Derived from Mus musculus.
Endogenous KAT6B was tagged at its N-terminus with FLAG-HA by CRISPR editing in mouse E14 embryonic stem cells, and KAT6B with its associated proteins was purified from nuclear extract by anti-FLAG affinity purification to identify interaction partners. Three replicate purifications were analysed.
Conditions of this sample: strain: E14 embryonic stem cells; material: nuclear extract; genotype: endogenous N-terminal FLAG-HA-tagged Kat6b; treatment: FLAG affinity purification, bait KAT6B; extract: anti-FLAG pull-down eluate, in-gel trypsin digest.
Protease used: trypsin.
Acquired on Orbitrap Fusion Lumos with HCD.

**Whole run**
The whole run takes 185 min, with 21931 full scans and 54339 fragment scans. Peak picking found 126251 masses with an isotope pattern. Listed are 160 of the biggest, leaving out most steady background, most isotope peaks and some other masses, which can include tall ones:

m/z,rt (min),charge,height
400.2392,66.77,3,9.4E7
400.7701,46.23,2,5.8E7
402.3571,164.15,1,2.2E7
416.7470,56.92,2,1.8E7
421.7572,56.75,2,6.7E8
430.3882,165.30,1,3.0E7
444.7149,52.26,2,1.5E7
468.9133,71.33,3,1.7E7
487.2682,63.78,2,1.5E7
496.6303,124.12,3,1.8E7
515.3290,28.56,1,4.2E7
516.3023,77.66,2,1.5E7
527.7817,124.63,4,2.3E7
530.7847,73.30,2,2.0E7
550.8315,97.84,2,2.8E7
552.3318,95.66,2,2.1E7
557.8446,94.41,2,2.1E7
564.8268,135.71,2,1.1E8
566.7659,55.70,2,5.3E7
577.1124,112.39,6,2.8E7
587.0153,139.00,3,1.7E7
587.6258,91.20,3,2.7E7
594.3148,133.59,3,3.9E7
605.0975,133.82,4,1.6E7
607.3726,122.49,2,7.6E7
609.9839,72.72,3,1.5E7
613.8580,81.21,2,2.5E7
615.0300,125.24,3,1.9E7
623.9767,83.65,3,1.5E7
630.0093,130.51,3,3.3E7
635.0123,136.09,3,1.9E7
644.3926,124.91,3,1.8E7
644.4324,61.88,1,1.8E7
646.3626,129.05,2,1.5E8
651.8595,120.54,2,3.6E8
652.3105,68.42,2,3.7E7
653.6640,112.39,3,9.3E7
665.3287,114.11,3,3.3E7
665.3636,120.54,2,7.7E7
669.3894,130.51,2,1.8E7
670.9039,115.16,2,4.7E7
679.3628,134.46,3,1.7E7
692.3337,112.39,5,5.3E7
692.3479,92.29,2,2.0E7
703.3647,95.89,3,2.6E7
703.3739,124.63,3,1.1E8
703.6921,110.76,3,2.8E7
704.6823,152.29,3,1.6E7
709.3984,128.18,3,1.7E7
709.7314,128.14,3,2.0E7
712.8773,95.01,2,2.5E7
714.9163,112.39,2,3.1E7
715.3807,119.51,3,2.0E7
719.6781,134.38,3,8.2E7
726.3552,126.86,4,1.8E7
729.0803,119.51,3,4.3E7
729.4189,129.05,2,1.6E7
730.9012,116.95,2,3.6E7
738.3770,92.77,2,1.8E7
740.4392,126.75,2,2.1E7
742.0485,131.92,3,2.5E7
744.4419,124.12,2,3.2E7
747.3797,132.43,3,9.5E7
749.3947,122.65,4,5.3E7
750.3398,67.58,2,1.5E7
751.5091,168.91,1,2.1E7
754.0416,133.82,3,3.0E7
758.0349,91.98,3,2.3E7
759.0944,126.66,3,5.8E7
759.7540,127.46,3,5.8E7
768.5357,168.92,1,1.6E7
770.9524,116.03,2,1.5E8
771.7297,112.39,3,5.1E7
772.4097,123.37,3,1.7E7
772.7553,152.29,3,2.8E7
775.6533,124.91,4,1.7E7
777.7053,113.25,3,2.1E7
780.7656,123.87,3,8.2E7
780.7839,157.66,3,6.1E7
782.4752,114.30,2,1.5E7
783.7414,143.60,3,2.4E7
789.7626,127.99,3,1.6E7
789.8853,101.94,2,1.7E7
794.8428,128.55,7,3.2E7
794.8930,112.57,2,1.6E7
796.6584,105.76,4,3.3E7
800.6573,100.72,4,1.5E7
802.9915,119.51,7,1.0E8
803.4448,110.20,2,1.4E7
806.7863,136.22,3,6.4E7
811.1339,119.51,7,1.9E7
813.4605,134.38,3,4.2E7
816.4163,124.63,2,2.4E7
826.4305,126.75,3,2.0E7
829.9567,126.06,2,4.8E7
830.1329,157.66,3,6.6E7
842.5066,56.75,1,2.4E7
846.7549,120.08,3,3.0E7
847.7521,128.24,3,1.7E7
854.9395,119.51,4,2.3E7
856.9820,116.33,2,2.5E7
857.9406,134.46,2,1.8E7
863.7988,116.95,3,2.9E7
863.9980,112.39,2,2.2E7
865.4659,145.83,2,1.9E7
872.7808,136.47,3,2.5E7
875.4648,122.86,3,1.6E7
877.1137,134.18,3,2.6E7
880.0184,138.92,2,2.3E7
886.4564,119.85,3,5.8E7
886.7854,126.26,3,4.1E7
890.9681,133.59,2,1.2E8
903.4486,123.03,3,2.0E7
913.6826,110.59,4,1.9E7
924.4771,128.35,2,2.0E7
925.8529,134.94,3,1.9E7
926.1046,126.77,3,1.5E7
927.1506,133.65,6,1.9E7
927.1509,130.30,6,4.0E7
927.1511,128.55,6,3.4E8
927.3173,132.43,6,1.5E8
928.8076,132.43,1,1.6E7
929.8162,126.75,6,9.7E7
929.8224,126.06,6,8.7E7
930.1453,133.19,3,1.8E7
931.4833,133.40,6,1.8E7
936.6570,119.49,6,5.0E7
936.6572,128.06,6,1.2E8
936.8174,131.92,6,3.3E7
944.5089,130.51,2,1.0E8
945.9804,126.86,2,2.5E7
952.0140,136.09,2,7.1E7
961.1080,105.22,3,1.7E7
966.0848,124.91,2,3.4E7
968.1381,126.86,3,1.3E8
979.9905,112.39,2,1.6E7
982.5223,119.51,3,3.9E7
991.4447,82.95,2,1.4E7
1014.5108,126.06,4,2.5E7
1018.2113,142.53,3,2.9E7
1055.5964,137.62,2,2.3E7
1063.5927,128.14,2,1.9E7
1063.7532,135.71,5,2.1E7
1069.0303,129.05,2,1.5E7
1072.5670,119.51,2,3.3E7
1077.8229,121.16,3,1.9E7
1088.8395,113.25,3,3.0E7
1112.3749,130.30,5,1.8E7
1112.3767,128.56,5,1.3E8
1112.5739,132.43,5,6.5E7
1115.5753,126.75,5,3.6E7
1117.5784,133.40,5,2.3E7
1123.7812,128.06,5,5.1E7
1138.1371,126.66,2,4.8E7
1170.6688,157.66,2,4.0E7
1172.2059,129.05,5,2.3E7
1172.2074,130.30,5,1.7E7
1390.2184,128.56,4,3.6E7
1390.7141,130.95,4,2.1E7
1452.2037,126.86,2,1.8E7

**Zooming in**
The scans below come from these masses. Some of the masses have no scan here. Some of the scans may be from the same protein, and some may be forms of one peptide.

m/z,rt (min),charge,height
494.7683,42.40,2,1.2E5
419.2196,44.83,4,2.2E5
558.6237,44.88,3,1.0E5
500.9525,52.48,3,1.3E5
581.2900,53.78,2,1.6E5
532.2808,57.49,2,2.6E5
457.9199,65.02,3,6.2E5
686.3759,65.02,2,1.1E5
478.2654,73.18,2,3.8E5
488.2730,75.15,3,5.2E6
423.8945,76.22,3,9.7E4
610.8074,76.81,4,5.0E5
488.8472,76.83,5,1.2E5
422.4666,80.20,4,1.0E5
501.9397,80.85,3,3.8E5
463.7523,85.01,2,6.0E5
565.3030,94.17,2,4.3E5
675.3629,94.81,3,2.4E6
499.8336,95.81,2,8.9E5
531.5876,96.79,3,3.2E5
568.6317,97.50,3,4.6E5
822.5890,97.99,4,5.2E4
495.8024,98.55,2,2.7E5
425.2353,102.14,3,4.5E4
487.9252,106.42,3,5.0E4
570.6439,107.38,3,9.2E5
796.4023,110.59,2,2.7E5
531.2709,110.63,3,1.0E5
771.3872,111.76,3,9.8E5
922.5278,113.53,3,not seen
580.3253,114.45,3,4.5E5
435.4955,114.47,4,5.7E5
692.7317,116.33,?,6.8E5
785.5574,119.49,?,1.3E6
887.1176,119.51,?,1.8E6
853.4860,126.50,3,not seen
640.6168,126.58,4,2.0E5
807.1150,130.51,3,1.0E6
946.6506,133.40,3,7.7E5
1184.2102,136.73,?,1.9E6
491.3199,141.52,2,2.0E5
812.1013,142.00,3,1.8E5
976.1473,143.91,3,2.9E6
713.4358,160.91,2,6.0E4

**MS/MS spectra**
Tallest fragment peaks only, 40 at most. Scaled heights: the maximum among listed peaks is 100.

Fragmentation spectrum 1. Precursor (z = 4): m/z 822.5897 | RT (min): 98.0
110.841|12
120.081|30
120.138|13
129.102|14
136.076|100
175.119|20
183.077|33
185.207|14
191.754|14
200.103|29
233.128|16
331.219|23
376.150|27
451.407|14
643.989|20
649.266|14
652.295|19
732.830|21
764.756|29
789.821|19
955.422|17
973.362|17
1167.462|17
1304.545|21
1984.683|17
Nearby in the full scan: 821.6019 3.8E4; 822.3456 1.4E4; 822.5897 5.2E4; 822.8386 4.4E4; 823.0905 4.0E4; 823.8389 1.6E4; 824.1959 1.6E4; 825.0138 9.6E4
Best hit: not identified

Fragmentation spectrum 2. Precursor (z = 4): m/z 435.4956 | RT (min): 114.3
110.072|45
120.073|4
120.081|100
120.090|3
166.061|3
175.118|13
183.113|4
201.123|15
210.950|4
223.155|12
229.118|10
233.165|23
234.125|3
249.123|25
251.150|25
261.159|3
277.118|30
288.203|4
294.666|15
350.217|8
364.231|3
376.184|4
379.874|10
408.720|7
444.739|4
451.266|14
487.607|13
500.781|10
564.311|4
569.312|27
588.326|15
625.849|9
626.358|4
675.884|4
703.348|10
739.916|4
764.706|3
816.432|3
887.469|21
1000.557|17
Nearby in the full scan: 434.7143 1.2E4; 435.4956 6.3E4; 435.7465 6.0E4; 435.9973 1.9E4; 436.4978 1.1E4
Best hit: LFEVIHLALDHYLR
ID confidence: very high
Protein: URB2 ribosome biogenesis 2 homolog (S. cerevisiae) (Urb2, E9Q7L1)
Matched peaks:
175.118	y1
288.203	y2
451.266	y3
588.326	y4
294.666	y4^2+
703.348	y5
816.432	y6
408.720	y6^2+
887.469	y7
1000.557	y8
500.781	y8^2+
569.312	y9^2+
379.874	y9^3+
625.849	y10^2+
739.916	y12^2+
261.159	b2
233.165	a2
201.123	EV-CO internal
223.155	IH-CO internal
229.118	EV internal
249.123	FE-CO internal
251.150	IH internal
277.118	FE internal
350.217	VIH internal
364.231	IHL internal
376.184	FEV internal
110.072	H immonium
120.081	F immonium

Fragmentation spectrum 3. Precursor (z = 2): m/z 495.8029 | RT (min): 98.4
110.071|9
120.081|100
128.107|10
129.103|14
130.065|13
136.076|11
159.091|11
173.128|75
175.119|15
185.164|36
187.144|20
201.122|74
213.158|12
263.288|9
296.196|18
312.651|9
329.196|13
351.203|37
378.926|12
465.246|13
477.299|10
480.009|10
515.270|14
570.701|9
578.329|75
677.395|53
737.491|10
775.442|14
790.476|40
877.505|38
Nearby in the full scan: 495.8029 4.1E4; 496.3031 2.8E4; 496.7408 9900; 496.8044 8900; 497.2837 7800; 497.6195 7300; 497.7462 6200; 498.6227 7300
Best hit: LSLVLNFGK
ID confidence: very high
Protein: URB2 ribosome biogenesis 2 homolog (S. cerevisiae) (Urb2, E9Q7L1)
Matched peaks:
351.203	y3
465.246	y4
578.329	y5
677.395	y6
790.476	y7
877.505	y8
201.122	b2
129.103	y1-H2O
296.196	b3-H2O
173.128	a2
185.164	LV-CO internal
213.158	LV internal
120.081	F immonium

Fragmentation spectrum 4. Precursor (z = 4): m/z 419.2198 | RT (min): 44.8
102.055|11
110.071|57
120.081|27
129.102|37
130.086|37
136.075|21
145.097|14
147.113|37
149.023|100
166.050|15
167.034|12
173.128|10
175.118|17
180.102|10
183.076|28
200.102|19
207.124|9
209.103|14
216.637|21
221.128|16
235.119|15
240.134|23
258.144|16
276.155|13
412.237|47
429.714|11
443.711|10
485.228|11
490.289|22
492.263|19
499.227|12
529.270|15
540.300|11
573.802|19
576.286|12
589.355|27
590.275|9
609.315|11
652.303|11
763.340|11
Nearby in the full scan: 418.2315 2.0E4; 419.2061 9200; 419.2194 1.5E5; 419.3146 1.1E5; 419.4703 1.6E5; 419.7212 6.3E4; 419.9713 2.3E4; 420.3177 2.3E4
Best hit: AQGSLAHGEPHVTLEK
ID confidence: very high
Protein: URB2 ribosome biogenesis 2 homolog (S. cerevisiae) (Urb2, E9Q7L1)
Matched peaks:
147.113	y1
276.155	y2
490.289	y4
589.355	y5
412.237	y7^2+
573.802	y10^2+
609.315	y11^2+
492.263	y14^3+
200.102	b2
129.102	y1-H2O
130.086	y1-NH3
258.144	y2-H2O
183.076	b2-NH3
207.124	PH-CO internal
209.103	AH internal
235.119	PH internal
102.055	E immonium
110.071	H immonium

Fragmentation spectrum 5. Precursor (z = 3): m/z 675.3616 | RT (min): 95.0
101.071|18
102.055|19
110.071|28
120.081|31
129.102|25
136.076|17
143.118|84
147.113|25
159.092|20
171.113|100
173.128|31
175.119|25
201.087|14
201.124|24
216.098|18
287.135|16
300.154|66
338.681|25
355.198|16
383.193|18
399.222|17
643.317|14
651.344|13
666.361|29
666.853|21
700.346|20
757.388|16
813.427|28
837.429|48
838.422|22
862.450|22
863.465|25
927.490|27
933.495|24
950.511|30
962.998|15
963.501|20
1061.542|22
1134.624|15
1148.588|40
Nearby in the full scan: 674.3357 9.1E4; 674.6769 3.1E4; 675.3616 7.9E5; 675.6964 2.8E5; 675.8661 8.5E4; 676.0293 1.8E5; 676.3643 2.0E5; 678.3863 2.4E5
Best hit: VAEVLINHSQASVPAWFR
ID confidence: very high
Protein: URB2 ribosome biogenesis 2 homolog (S. cerevisiae) (Urb2, E9Q7L1)
Matched peaks:
175.119	y1
338.681	y5^2+
862.450	y7
933.495	y8
1061.542	y9
1148.588	y10
643.317	y11^2+
700.346	y12^2+
813.427	y14^2+
927.490	y16^2+
962.998	y17^2+
171.113	b2
300.154	b3
399.222	b4
666.361	b13-NH3^2+
143.118	a2
201.087	AE internal
216.098	SQ internal
287.135	SQA internal
355.198	ASVP internal
101.071	Q immonium
102.055	E immonium
110.071	H immonium
120.081	F immonium
159.092	W immonium
963.501	y17^2+ 13C

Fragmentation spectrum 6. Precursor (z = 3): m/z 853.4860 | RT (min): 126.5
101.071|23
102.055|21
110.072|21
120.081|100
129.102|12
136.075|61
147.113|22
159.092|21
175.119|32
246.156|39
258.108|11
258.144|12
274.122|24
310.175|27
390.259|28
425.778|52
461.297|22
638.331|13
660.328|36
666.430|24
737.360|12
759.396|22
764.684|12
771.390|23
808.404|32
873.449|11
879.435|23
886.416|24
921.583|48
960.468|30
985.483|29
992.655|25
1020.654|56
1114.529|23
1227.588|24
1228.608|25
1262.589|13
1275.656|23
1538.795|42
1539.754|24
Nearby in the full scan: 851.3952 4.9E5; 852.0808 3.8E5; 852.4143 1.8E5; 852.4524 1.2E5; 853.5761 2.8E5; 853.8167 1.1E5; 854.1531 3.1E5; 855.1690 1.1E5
Best hit: RLPSVLLAAVPTLLEVDMSQHLR
ID confidence: high
Protein: URB2 ribosome biogenesis 2 homolog (S. cerevisiae) (Urb2, E9Q7L1)
Matched peaks:
175.119	y1
771.390	y6
886.416	y7
985.483	y8
1114.529	y9
1538.795	y13
666.430	b6
390.259	b7^2+
425.778	b8^2+
921.583	b9
461.297	b9^2+
1020.654	b10
992.655	a10
101.071	Q immonium
102.055	E immonium
110.072	H immonium

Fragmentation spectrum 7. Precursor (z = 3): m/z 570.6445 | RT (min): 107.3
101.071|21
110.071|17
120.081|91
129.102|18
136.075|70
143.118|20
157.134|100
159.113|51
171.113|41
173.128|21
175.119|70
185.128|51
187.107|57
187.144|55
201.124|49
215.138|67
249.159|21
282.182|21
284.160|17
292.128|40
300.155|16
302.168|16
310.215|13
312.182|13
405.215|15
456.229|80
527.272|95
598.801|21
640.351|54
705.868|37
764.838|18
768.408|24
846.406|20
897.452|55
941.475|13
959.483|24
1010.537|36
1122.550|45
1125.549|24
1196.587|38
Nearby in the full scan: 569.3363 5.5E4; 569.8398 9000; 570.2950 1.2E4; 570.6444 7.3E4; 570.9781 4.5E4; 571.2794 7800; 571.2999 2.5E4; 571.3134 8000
Best hit: VSLTLADLEQLAGSHR
ID confidence: very high
Protein: Nucleolar protein 8 (Nol8, Q3UHX0)
Matched peaks:
175.119	y1
312.182	y2
456.229	y4
527.272	y5
640.351	y6
768.408	y7
897.452	y8
1010.537	y9
1125.549	y10
1196.587	y11
598.801	y11^2+
705.868	y13^2+
187.107	b2
282.182	b3-H2O
159.113	a2
157.134	LA-CO internal
173.128	SL-CO internal
185.128	LA internal
187.144	LT-CO internal
201.124	SL internal
215.138	LT internal
284.160	SLT-H2O internal
300.155	LAD internal
302.168	SLT internal
101.071	Q immonium
110.071	H immonium

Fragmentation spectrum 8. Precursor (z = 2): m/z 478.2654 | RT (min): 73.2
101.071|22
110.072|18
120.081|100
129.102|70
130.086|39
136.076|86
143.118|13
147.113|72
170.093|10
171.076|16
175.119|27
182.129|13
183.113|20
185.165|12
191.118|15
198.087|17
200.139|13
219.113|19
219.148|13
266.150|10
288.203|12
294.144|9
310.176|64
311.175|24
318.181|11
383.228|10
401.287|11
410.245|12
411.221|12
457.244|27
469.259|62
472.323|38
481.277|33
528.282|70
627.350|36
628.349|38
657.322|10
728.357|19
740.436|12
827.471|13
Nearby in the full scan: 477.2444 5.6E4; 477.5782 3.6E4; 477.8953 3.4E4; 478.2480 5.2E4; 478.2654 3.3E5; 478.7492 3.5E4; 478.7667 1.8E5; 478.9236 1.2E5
Best hit: QSLVAFYK
ID confidence: very high
Protein: URB2 ribosome biogenesis 2 homolog (S. cerevisiae) (Urb2, E9Q7L1)
Matched peaks:
147.113	y1
310.176	y2
457.244	y3
528.282	y4
627.350	y5
740.436	y6
827.471	y7
129.102	y1-H2O
130.086	y1-NH3
198.087	b2-H2O
311.175	b3-H2O
411.221	b4-NH3
481.277	b5-H2O
628.349	b6-H2O
101.071	a1
469.259	prec-H2O^2+
191.118	AF-CO internal
219.113	AF internal
318.181	VAF internal
120.081	F immonium
136.076	Y immonium

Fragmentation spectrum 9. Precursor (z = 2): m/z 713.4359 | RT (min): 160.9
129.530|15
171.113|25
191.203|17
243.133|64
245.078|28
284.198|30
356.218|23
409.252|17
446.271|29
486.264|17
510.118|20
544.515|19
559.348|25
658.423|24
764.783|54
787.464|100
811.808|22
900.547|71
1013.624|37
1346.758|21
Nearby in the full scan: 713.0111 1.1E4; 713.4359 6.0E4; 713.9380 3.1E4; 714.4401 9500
Best hit: GLLELLEVISALR
ID confidence: very high
Protein: URB2 ribosome biogenesis 2 homolog (S. cerevisiae) (Urb2, E9Q7L1)
Matched peaks:
446.271	y4
559.348	y5
658.423	y6
787.464	y7
900.547	y8
1013.624	y9
171.113	b2
284.198	b3
243.133	LE internal
356.218	LLE internal

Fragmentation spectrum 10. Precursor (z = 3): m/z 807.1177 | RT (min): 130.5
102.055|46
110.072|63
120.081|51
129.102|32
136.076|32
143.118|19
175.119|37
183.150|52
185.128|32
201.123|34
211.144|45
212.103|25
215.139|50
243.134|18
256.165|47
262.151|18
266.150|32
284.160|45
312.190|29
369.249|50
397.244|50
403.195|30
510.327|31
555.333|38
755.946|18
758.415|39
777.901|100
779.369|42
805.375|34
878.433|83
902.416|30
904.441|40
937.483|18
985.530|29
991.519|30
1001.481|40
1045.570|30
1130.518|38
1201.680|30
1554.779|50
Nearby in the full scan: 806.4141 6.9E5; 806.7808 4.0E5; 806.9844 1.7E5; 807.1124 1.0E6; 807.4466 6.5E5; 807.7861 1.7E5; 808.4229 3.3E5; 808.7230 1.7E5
Best hit: LPSVLLAAVPTLLEVDM(ox)SQHLR isolated at M+1
ID confidence: high
Protein: URB2 ribosome biogenesis 2 homolog (S. cerevisiae) (Urb2, E9Q7L1)
Matched peaks:
175.119	y1
902.416	y7
1001.481	y8
1130.518	y9
1554.779	y13
777.901	y13^2+
211.144	b2
397.244	b4
510.327	b5
937.483	y8-CH4SO
183.150	a2
369.249	a4
256.165	LAA internal
266.150	PSV-H2O internal
284.160	PSV internal
312.190	PTL internal
102.055	E immonium
110.072	H immonium

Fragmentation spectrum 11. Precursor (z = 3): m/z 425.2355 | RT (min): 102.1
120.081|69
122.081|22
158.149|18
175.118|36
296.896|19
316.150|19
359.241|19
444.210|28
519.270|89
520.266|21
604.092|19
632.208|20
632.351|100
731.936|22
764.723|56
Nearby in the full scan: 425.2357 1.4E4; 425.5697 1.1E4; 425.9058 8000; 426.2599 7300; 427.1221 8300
Best hit: SDLQVVLC(cam)AIR
ID confidence: very high
Protein: URB2 ribosome biogenesis 2 homolog (S. cerevisiae) (Urb2, E9Q7L1)
Matched peaks:
175.118	y1
359.241	y3
519.270	y4
632.351	y5
316.150	b3
444.210	b4

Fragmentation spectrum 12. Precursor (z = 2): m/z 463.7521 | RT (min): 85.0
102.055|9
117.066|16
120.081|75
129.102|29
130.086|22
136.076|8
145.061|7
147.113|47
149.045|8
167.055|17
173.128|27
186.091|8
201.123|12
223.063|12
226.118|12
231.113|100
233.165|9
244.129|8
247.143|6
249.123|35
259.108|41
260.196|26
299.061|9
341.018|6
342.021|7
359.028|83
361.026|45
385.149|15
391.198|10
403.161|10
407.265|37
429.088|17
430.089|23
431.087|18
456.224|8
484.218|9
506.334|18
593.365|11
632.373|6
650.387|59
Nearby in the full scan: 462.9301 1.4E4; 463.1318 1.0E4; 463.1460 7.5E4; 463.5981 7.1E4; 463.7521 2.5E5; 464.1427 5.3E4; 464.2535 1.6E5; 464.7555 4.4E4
Best hit: EFGSVFLK
ID confidence: very high
Protein: URB2 ribosome biogenesis 2 homolog (S. cerevisiae) (Urb2, E9Q7L1)
Matched peaks:
147.113	y1
260.196	y2
407.265	y3
506.334	y4
593.365	y5
650.387	y6
129.102	y1-H2O
130.086	y1-NH3
632.373	y6-H2O
259.108	b2-H2O
403.161	b4-H2O
102.055	a1
249.123	a2
117.066	GS-CO internal
145.061	GS internal
226.118	GSV-H2O internal
244.129	GSV internal
247.143	VF internal
391.198	FGSV internal
120.081	F immonium

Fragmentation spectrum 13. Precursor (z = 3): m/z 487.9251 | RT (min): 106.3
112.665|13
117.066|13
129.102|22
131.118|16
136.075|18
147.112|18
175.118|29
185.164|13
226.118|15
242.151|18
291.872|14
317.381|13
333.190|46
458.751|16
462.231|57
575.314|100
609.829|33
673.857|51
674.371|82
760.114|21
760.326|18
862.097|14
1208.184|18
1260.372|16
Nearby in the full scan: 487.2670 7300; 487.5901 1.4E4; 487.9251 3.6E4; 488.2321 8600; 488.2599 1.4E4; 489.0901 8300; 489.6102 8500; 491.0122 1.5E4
Best hit: GSVDDLTVVLESAR isolated at M+1
ID confidence: high
Protein: URB2 ribosome biogenesis 2 homolog (S. cerevisiae) (Urb2, E9Q7L1)
Matched peaks:
175.118	y1
333.190	y3
462.231	y4
575.314	y5
226.118	b3-H2O
117.066	a2

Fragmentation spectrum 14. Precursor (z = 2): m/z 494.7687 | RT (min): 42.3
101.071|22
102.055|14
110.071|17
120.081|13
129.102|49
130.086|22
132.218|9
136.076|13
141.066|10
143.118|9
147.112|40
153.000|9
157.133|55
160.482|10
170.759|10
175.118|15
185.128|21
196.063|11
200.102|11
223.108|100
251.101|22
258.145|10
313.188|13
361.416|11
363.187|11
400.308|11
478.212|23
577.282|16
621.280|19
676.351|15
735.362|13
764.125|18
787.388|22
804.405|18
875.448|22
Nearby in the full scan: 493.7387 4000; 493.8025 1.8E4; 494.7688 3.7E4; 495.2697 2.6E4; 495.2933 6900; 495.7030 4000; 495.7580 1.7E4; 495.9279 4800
Best hit: IAQVVDTDK
ID confidence: very high
Protein: URB2 ribosome biogenesis 2 homolog (S. cerevisiae) (Urb2, E9Q7L1)
Matched peaks:
147.112	y1
363.187	y3
478.212	y4
577.282	y5
676.351	y6
804.405	y7
875.448	y8
185.128	b2
313.188	b3
129.102	y1-H2O
130.086	y1-NH3
787.388	y7-NH3
157.133	a2
101.071	Q immonium

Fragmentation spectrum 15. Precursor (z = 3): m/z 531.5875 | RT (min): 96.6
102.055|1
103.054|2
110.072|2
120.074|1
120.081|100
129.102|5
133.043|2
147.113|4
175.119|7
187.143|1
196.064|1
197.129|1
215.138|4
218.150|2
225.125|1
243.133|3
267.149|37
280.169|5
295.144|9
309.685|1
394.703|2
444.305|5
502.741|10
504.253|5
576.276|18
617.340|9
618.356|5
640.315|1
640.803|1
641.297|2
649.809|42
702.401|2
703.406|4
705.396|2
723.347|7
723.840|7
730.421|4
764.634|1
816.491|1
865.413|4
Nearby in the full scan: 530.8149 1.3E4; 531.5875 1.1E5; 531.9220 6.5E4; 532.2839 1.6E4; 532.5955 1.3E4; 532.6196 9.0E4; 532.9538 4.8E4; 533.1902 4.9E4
Best hit: FFFFSENDDRLR
ID confidence: very high
Protein: Nucleolar protein 8 (Nol8, Q3UHX0)
Matched peaks:
175.119	y1
444.305	y3
280.169	y4^2+
394.703	y6^2+
502.741	y8^2+
576.276	y9^2+
649.809	y10^2+
723.347	y11^2+
295.144	b2
640.803	y10-H2O^2+
641.297	y10-NH3^2+
267.149	a2
102.055	E immonium
120.081	F immonium

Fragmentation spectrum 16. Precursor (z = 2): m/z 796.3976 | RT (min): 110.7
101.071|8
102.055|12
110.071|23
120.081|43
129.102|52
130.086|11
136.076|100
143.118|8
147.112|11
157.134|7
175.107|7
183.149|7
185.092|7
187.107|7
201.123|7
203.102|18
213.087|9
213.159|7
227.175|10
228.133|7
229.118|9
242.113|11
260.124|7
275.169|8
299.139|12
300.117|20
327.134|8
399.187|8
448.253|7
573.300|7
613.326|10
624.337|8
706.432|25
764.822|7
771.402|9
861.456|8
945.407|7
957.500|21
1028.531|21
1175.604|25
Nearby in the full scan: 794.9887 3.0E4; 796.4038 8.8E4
Best hit: ETSVFASVFYSVQK
ID confidence: high
Protein: URB2 ribosome biogenesis 2 homolog (S. cerevisiae) (Urb2, E9Q7L1)
Matched peaks:
147.112	y1
275.169	y2
624.337	y5
771.402	y6
957.500	y8
1028.531	y9
1175.604	y10
129.102	y1-H2O
130.086	y1-NH3
213.087	b2-H2O
300.117	b3-H2O
399.187	b4-H2O
102.055	a1
203.102	a2
187.107	SV internal
228.133	VQ internal
101.071	Q immonium
120.081	F immonium
136.076	Y immonium

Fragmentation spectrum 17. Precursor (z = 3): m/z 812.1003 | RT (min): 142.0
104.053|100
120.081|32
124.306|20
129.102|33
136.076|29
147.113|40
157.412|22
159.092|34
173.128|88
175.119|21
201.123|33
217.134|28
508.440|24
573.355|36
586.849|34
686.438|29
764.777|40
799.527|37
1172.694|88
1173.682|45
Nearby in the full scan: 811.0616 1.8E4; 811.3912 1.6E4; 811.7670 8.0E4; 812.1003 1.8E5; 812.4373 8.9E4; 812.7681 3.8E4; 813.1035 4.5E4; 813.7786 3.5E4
Best hit: unknown

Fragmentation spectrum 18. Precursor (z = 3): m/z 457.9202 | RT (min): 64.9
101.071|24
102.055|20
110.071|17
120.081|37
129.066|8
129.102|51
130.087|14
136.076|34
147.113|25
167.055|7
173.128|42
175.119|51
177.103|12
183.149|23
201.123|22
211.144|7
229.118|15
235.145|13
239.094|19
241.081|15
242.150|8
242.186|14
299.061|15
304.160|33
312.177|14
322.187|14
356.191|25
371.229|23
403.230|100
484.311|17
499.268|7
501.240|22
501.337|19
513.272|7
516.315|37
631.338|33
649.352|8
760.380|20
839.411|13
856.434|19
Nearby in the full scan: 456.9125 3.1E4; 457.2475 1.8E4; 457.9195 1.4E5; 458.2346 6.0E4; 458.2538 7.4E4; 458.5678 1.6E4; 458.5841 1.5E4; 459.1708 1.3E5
Best hit: KLELQEDIVER
ID confidence: very high
Protein: URB2 ribosome biogenesis 2 homolog (S. cerevisiae) (Urb2, E9Q7L1)
Matched peaks:
175.119	y1
304.160	y2
403.230	y3
516.315	y4
631.338	y5
760.380	y6
242.186	b2
371.229	b3
484.311	b4
856.434	b7
839.411	b7-NH3
101.071	Q immonium
102.055	E immonium

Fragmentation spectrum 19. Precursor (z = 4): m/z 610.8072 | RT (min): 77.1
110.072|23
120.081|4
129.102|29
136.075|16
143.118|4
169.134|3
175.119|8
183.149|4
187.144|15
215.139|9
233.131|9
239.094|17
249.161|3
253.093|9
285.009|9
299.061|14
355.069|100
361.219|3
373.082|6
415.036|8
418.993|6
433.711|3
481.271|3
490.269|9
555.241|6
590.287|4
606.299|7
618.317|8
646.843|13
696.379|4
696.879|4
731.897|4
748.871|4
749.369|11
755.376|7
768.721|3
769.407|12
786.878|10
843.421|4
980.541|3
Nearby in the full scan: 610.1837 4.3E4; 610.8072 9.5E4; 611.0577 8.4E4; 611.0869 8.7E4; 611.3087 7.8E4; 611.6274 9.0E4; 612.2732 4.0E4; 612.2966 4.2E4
Best hit: HDLLSSYKEELLEQHQESVR
ID confidence: high
Protein: URB2 ribosome biogenesis 2 homolog (S. cerevisiae) (Urb2, E9Q7L1)
Matched peaks:
175.119	y1
361.219	y3
618.317	y5
755.376	y6
748.871	y12^2+
253.093	b2
843.421	b14^2+
433.711	y7-NH3^2+
606.299	prec-H2O^4+
110.072	H immonium
136.075	Y immonium

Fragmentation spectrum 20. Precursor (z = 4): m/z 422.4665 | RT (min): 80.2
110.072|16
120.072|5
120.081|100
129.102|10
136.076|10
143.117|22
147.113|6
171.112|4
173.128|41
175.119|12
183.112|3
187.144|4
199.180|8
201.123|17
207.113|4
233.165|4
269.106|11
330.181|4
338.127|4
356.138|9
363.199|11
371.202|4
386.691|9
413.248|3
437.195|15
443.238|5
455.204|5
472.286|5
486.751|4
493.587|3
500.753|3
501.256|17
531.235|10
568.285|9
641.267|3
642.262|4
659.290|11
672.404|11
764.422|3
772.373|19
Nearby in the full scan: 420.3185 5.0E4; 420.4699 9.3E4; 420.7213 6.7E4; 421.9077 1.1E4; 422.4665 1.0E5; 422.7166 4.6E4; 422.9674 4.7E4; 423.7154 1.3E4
Best hit: MHSVLFSILQC(cam)HSK
ID confidence: very high
Protein: URB2 ribosome biogenesis 2 homolog (S. cerevisiae) (Urb2, E9Q7L1)
Matched peaks:
147.113	y1
371.202	y3
531.235	y4
659.290	y5
772.373	y6
386.691	y6^2+
443.238	y7^2+
486.751	y8^2+
269.106	b2
356.138	b3
455.204	b4
568.285	b5
129.102	y1-H2O
642.262	y5-NH3
338.127	b3-H2O
437.195	b4-H2O
173.128	SI-CO internal
183.112	SI-H2O internal
201.123	SI internal
110.072	H immonium
120.081	F immonium

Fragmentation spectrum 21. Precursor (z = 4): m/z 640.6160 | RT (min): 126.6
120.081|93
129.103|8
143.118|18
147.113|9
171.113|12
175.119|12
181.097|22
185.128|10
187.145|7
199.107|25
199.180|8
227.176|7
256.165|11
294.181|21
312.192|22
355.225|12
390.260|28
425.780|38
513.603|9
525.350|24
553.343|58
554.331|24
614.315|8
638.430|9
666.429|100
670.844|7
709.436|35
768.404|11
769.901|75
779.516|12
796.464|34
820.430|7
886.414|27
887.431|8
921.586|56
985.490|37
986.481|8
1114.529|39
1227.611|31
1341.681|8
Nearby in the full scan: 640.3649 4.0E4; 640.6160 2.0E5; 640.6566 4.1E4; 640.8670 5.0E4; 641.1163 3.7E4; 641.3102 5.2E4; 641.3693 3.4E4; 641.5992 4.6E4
Best hit: RLPSVLLAAVPTLLEVDMSQHLR isolated at M+1
ID confidence: very high
Protein: URB2 ribosome biogenesis 2 homolog (S. cerevisiae) (Urb2, E9Q7L1)
Matched peaks:
175.119	y1
886.414	y7
985.490	y8
1114.529	y9
1227.611	y10
614.315	y10^2+
670.844	y11^2+
769.901	y13^2+
513.603	y13^3+
553.343	b5
666.429	b6
779.516	b7
390.260	b7^2+
425.780	b8^2+
921.586	b9
525.350	a5
638.430	a6
143.118	AV-CO internal
171.113	AV internal
181.097	PT-H2O internal
185.128	LA internal
199.107	PT internal
199.180	LL-CO internal
227.176	LL internal
256.165	LAA internal
294.181	PTL-H2O internal
312.192	PTL internal

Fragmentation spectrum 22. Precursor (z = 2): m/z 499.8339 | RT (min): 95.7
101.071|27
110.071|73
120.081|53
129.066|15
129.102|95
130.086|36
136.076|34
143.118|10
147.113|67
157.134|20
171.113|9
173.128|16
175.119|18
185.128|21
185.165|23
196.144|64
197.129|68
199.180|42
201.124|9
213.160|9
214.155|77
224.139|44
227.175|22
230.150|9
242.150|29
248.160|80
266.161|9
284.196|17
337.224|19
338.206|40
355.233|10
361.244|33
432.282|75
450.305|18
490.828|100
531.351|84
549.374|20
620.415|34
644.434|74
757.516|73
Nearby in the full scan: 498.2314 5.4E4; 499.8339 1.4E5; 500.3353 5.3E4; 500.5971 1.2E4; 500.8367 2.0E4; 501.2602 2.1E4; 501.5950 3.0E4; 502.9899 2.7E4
Best hit: QLLLVALTK
ID confidence: very high
Protein: URB2 ribosome biogenesis 2 homolog (S. cerevisiae) (Urb2, E9Q7L1)
Matched peaks:
147.113	y1
248.160	y2
361.244	y3
432.282	y4
531.351	y5
644.434	y6
757.516	y7
242.150	b2
355.233	b3
129.102	y1-H2O
130.086	y1-NH3
230.150	y2-H2O
224.139	b2-H2O
337.224	b3-H2O
338.206	b3-NH3
450.305	b4-H2O
549.374	b5-H2O
620.415	b6-H2O
101.071	a1
214.155	a2
490.828	prec-H2O^2+
143.118	VA-CO internal
157.134	AL-CO internal
171.113	VA internal
185.128	AL internal
185.165	LV-CO internal
199.180	LL-CO internal
213.160	LV internal
227.175	LL internal
284.196	LVA internal

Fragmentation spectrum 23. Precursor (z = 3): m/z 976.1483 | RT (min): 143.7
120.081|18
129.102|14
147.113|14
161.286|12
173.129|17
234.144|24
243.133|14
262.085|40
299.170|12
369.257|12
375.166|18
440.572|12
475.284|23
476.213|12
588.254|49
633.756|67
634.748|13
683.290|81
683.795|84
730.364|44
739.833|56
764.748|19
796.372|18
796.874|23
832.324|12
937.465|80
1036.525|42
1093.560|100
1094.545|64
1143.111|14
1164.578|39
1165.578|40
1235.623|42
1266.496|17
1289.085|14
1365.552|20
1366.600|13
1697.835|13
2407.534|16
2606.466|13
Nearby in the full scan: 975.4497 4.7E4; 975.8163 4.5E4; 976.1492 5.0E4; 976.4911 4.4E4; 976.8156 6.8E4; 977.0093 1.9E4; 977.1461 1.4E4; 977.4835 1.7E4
Best hit: no peptide assigned

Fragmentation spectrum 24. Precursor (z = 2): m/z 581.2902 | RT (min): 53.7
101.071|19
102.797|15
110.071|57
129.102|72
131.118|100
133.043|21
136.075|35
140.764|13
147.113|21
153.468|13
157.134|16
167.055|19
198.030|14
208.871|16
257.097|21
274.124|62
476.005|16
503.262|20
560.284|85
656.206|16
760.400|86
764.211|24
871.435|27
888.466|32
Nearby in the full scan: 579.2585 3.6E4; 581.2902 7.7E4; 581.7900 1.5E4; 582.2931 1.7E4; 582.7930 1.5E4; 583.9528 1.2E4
Best hit: LC(cam)QSLGPC(cam)VK
ID confidence: very high
Protein: URB2 ribosome biogenesis 2 homolog (S. cerevisiae) (Urb2, E9Q7L1)
Matched peaks:
147.113	y1
503.262	y4
560.284	y5
760.400	y7
888.466	y8
274.124	b2
129.102	y1-H2O
871.435	y8-NH3
101.071	Q immonium
133.043	C(cam) immonium

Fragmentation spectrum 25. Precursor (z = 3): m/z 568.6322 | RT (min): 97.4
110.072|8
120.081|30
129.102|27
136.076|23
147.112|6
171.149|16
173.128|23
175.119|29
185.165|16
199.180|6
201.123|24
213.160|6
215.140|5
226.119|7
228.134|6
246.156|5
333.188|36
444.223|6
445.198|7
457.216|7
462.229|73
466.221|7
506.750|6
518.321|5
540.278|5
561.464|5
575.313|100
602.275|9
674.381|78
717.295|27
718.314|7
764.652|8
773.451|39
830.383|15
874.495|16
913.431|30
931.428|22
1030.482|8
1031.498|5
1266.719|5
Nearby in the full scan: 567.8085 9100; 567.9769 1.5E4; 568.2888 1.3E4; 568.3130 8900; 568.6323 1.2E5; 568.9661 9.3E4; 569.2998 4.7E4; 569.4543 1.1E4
Best hit: DKGSVDDLTVVLESAR
ID confidence: very high
Protein: URB2 ribosome biogenesis 2 homolog (S. cerevisiae) (Urb2, E9Q7L1)
Matched peaks:
175.119	y1
246.156	y2
333.188	y3
462.229	y4
575.313	y5
674.381	y6
773.451	y7
874.495	y8
602.275	b6
717.295	b7
830.383	b8
931.428	b9
466.221	b9^2+
444.223	y4-H2O
445.198	y4-NH3
226.119	b2-H2O
913.431	b9-H2O
457.216	b9-H2O^2+
506.750	b10-H2O^2+
173.128	TV-CO internal
185.165	VL-CO internal
201.123	TV internal
213.160	VL internal
215.140	LT internal

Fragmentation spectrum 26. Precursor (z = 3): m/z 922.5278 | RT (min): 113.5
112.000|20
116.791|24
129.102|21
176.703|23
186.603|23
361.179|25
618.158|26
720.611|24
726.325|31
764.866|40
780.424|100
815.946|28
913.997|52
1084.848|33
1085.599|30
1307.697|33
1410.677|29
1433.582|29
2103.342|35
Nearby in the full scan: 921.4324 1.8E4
Best hit: AVLQALEVLPVAPPPEPRPLTAEEVK isolated at M+2
ID confidence: low
Protein: ATPase family AAA domain-containing protein 2 (Atad2, Q8CDM1), if the peptide is right
Matched peaks:
780.424	y14^2+
815.946	y15^2+
913.997	y17^2+
129.102	y1-H2O

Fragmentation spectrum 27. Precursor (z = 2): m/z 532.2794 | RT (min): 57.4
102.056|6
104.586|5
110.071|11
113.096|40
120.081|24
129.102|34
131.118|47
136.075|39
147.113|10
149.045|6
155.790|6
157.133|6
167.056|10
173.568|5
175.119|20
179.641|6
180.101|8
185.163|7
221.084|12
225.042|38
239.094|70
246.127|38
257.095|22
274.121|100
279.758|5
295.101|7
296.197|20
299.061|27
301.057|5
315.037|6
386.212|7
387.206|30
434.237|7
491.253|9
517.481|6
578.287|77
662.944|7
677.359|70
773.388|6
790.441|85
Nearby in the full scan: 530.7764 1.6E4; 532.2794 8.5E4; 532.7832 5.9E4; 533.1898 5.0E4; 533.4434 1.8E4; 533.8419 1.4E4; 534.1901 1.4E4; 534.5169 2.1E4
Best hit: LC(cam)LVSGTTGR
ID confidence: very high
Protein: URB2 ribosome biogenesis 2 homolog (S. cerevisiae) (Urb2, E9Q7L1)
Matched peaks:
175.119	y1
434.237	y4
491.253	y5
578.287	y6
677.359	y7
790.441	y8
274.121	b2
387.206	b3
246.127	a2

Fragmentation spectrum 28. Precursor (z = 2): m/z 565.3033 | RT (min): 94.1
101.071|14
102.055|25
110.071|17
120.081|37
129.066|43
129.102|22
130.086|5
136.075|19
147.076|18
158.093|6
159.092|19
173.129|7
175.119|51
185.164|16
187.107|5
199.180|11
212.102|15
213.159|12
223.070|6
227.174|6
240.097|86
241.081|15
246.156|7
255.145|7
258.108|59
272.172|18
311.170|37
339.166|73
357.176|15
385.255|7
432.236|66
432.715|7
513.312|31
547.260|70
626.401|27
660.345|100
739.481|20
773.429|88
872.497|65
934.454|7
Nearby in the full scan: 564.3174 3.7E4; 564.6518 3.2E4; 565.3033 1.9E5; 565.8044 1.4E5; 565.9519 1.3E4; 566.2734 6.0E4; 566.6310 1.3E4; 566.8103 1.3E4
Best hit: EQVLLDWAR
ID confidence: very high
Protein: URB2 ribosome biogenesis 2 homolog (S. cerevisiae) (Urb2, E9Q7L1)
Matched peaks:
175.119	y1
246.156	y2
432.236	y3
547.260	y4
660.345	y5
773.429	y6
872.497	y7
258.108	b2
357.176	b3
158.093	y1-NH3
240.097	b2-H2O
241.081	b2-NH3
339.166	b3-H2O
102.055	a1
185.164	VL-CO internal
199.180	LL-CO internal
213.159	VL internal
227.174	LL internal
101.071	Q immonium
159.092	W immonium
Probably co-isolated: C(cam)GVHVLQSALLQLPR (3+), giving y2 272.172, y3 385.255, y4 513.312, y5 626.401, y6 739.481

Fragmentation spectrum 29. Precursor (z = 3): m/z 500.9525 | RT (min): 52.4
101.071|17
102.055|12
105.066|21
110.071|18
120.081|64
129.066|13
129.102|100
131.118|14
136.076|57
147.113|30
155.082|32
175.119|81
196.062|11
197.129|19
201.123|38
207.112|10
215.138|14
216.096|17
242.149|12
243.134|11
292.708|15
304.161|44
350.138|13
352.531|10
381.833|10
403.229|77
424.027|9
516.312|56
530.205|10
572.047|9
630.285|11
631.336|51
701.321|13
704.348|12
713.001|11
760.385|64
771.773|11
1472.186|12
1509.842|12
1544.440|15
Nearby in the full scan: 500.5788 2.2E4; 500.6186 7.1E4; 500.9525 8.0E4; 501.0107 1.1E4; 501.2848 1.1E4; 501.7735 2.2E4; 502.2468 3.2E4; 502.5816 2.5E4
Best hit: KKLELQEDIVER isolated at M+1
ID confidence: very high
Protein: URB2 ribosome biogenesis 2 homolog (S. cerevisiae) (Urb2, E9Q7L1)
Matched peaks:
175.119	y1
304.161	y2
403.229	y3
516.312	y4
631.336	y5
760.385	y6
129.102	b2^2+
215.138	LE-CO internal
242.149	LQ internal
243.134	LE internal
101.071	Q immonium
102.055	E immonium

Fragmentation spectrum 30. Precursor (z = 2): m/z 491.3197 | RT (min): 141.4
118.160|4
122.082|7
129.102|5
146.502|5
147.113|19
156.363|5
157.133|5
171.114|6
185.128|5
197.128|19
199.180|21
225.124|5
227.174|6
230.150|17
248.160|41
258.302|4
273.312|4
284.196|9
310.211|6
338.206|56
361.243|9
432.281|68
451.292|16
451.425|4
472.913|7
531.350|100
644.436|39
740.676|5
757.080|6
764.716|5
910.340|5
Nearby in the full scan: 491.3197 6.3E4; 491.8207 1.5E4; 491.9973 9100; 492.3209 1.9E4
Relative to scan 22, this peptide measures about 17.03 Da lighter. The peaks in common include scan 22's y1, y2, y3, y4, y5 and y6. Moved by the same mass: that scan's b2 to 225.124, b3 to 338.206.
Best hit: (pyro)-QLLLVALTK
ID confidence: very high
Protein: URB2 ribosome biogenesis 2 homolog (S. cerevisiae) (Urb2, E9Q7L1)
Matched peaks:
147.113	y1
248.160	y2
361.243	y3
432.281	y4
531.350	y5
644.436	y6
225.124	b2
338.206	b3
451.292	b4
129.102	y1-H2O
230.150	y2-H2O
197.128	a2
310.211	a3
157.133	AL-CO internal
171.114	VA internal
185.128	AL internal
199.180	LL-CO internal
227.174	LL internal
284.196	LVA internal

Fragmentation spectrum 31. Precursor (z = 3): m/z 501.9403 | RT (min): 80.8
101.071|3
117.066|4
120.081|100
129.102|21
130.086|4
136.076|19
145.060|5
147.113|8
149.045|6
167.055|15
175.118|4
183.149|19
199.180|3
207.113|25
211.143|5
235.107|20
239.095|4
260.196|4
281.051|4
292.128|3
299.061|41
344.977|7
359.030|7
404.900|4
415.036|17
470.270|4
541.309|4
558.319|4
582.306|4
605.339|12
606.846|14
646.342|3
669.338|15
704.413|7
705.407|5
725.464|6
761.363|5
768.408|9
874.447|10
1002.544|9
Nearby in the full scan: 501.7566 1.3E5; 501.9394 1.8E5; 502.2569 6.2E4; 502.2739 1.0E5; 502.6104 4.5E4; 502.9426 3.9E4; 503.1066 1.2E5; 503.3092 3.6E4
Best hit: SGFPIKLDEEQLK
ID confidence: very high
Protein: URB2 ribosome biogenesis 2 homolog (S. cerevisiae) (Urb2, E9Q7L1)
Matched peaks:
147.113	y1
260.196	y2
646.342	y5
761.363	y6
874.447	y7
1002.544	y8
558.319	y9^2+
606.846	y10^2+
404.900	y10^3+
145.060	b2
292.128	b3
129.102	y1-H2O
130.086	y1-NH3
117.066	a2
101.071	Q immonium
120.081	F immonium

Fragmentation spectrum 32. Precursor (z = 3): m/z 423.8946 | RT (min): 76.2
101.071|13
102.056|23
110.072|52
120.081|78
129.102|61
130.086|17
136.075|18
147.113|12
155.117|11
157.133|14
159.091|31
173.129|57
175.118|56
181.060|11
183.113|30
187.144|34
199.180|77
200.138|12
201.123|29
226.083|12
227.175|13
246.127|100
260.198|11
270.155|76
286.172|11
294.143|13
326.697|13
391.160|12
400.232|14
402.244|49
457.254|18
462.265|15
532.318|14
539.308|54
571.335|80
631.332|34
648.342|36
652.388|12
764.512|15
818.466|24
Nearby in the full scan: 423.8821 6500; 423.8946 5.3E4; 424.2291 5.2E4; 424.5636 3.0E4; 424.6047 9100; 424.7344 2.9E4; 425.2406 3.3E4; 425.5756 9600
Best hit: ENLNFLHLNR
ID confidence: very high
Protein: ATPase family AAA domain-containing protein 2 (Atad2, Q8CDM1)
Matched peaks:
175.118	y1
402.244	y3
539.308	y4
270.155	y4^2+
652.388	y5
326.697	y5^2+
400.232	y6^2+
457.254	y7^2+
226.083	b2-H2O
102.056	a1
110.072	H immonium
120.081	F immonium

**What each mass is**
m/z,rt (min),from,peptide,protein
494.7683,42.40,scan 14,IAQVVDTDK,Urb2
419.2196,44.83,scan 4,AQGSLAHGEPHVTLEK,Urb2
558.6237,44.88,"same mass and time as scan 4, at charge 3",AQGSLAHGEPHVTLEK,Urb2
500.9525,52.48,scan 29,KKLELQEDIVER isolated at M+1,Urb2
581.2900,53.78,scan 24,LC(cam)QSLGPC(cam)VK,Urb2
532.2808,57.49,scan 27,LC(cam)LVSGTTGR,Urb2
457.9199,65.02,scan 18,KLELQEDIVER,Urb2
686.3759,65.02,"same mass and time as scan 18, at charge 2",KLELQEDIVER,Urb2
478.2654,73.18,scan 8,QSLVAFYK,Urb2
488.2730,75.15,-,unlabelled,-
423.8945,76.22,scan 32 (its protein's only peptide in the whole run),ENLNFLHLNR,Atad2 (rests on one peptide)
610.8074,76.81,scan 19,HDLLSSYKEELLEQHQESVR,Urb2
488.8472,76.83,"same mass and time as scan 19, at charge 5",HDLLSSYKEELLEQHQESVR,Urb2
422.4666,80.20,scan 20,MHSVLFSILQC(cam)HSK,Urb2
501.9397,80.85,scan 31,SGFPIKLDEEQLK,Urb2
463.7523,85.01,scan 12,EFGSVFLK,Urb2
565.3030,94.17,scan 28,EQVLLDWAR,Urb2
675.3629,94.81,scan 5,VAEVLINHSQASVPAWFR,Urb2
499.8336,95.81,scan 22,QLLLVALTK,Urb2
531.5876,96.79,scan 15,FFFFSENDDRLR,Nol8
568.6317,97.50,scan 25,DKGSVDDLTVVLESAR,Urb2
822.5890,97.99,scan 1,unlabelled,-
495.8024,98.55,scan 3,LSLVLNFGK,Urb2
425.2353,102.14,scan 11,SDLQVVLC(cam)AIR,Urb2
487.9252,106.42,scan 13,GSVDDLTVVLESAR isolated at M+1,Urb2
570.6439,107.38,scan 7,VSLTLADLEQLAGSHR,Nol8
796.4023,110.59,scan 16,ETSVFASVFYSVQK,Urb2
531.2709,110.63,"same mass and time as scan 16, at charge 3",ETSVFASVFYSVQK,Urb2
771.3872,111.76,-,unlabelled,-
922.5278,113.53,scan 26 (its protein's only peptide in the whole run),AVLQALEVLPVAPPPEPRPLTAEEVK isolated at M+2 (uncertain),"Atad2, if the peptide is right (rests on one peptide)"
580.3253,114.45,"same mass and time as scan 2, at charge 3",LFEVIHLALDHYLR,Urb2
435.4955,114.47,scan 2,LFEVIHLALDHYLR,Urb2
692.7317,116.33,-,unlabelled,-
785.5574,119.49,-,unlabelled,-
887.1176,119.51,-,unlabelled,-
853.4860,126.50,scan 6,RLPSVLLAAVPTLLEVDMSQHLR,Urb2
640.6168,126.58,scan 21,RLPSVLLAAVPTLLEVDMSQHLR isolated at M+1,Urb2
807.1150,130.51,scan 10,LPSVLLAAVPTLLEVDM(ox)SQHLR isolated at M+1,Urb2
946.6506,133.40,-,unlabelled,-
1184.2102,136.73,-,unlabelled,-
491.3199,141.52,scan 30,(pyro)-QLLLVALTK,Urb2
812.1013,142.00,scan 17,unlabelled,-
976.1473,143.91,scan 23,unlabelled,-
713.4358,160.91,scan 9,GLLELLEVISALR,Urb2

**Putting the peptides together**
- Scans 2, 3, 4, 5, 6, 8, 9, 10, 11, 12, 13, 14, 16, 18, 19, 20, 21, 22, 24, 25, 27, 28, 29, 30 and 31: 23 peptides of URB2 ribosome biogenesis 2 homolog (S. cerevisiae) (Urb2, E9Q7L1). These scans cover residues 41-69, 169-182, 248-267, 393-410, 775-790, 881-906, 1017-1025, 1051-1069, 1098-1107, 1109-1131, 1137-1145, 1195-1208, 1262-1272, 1362-1383 and 1411-1426 of its 1524 residues.
- Scans 7 and 15: 2 peptides of Nucleolar protein 8 (Nol8, Q3UHX0). These scans cover residues 461-476 and 1093-1104 of its 1147 residues.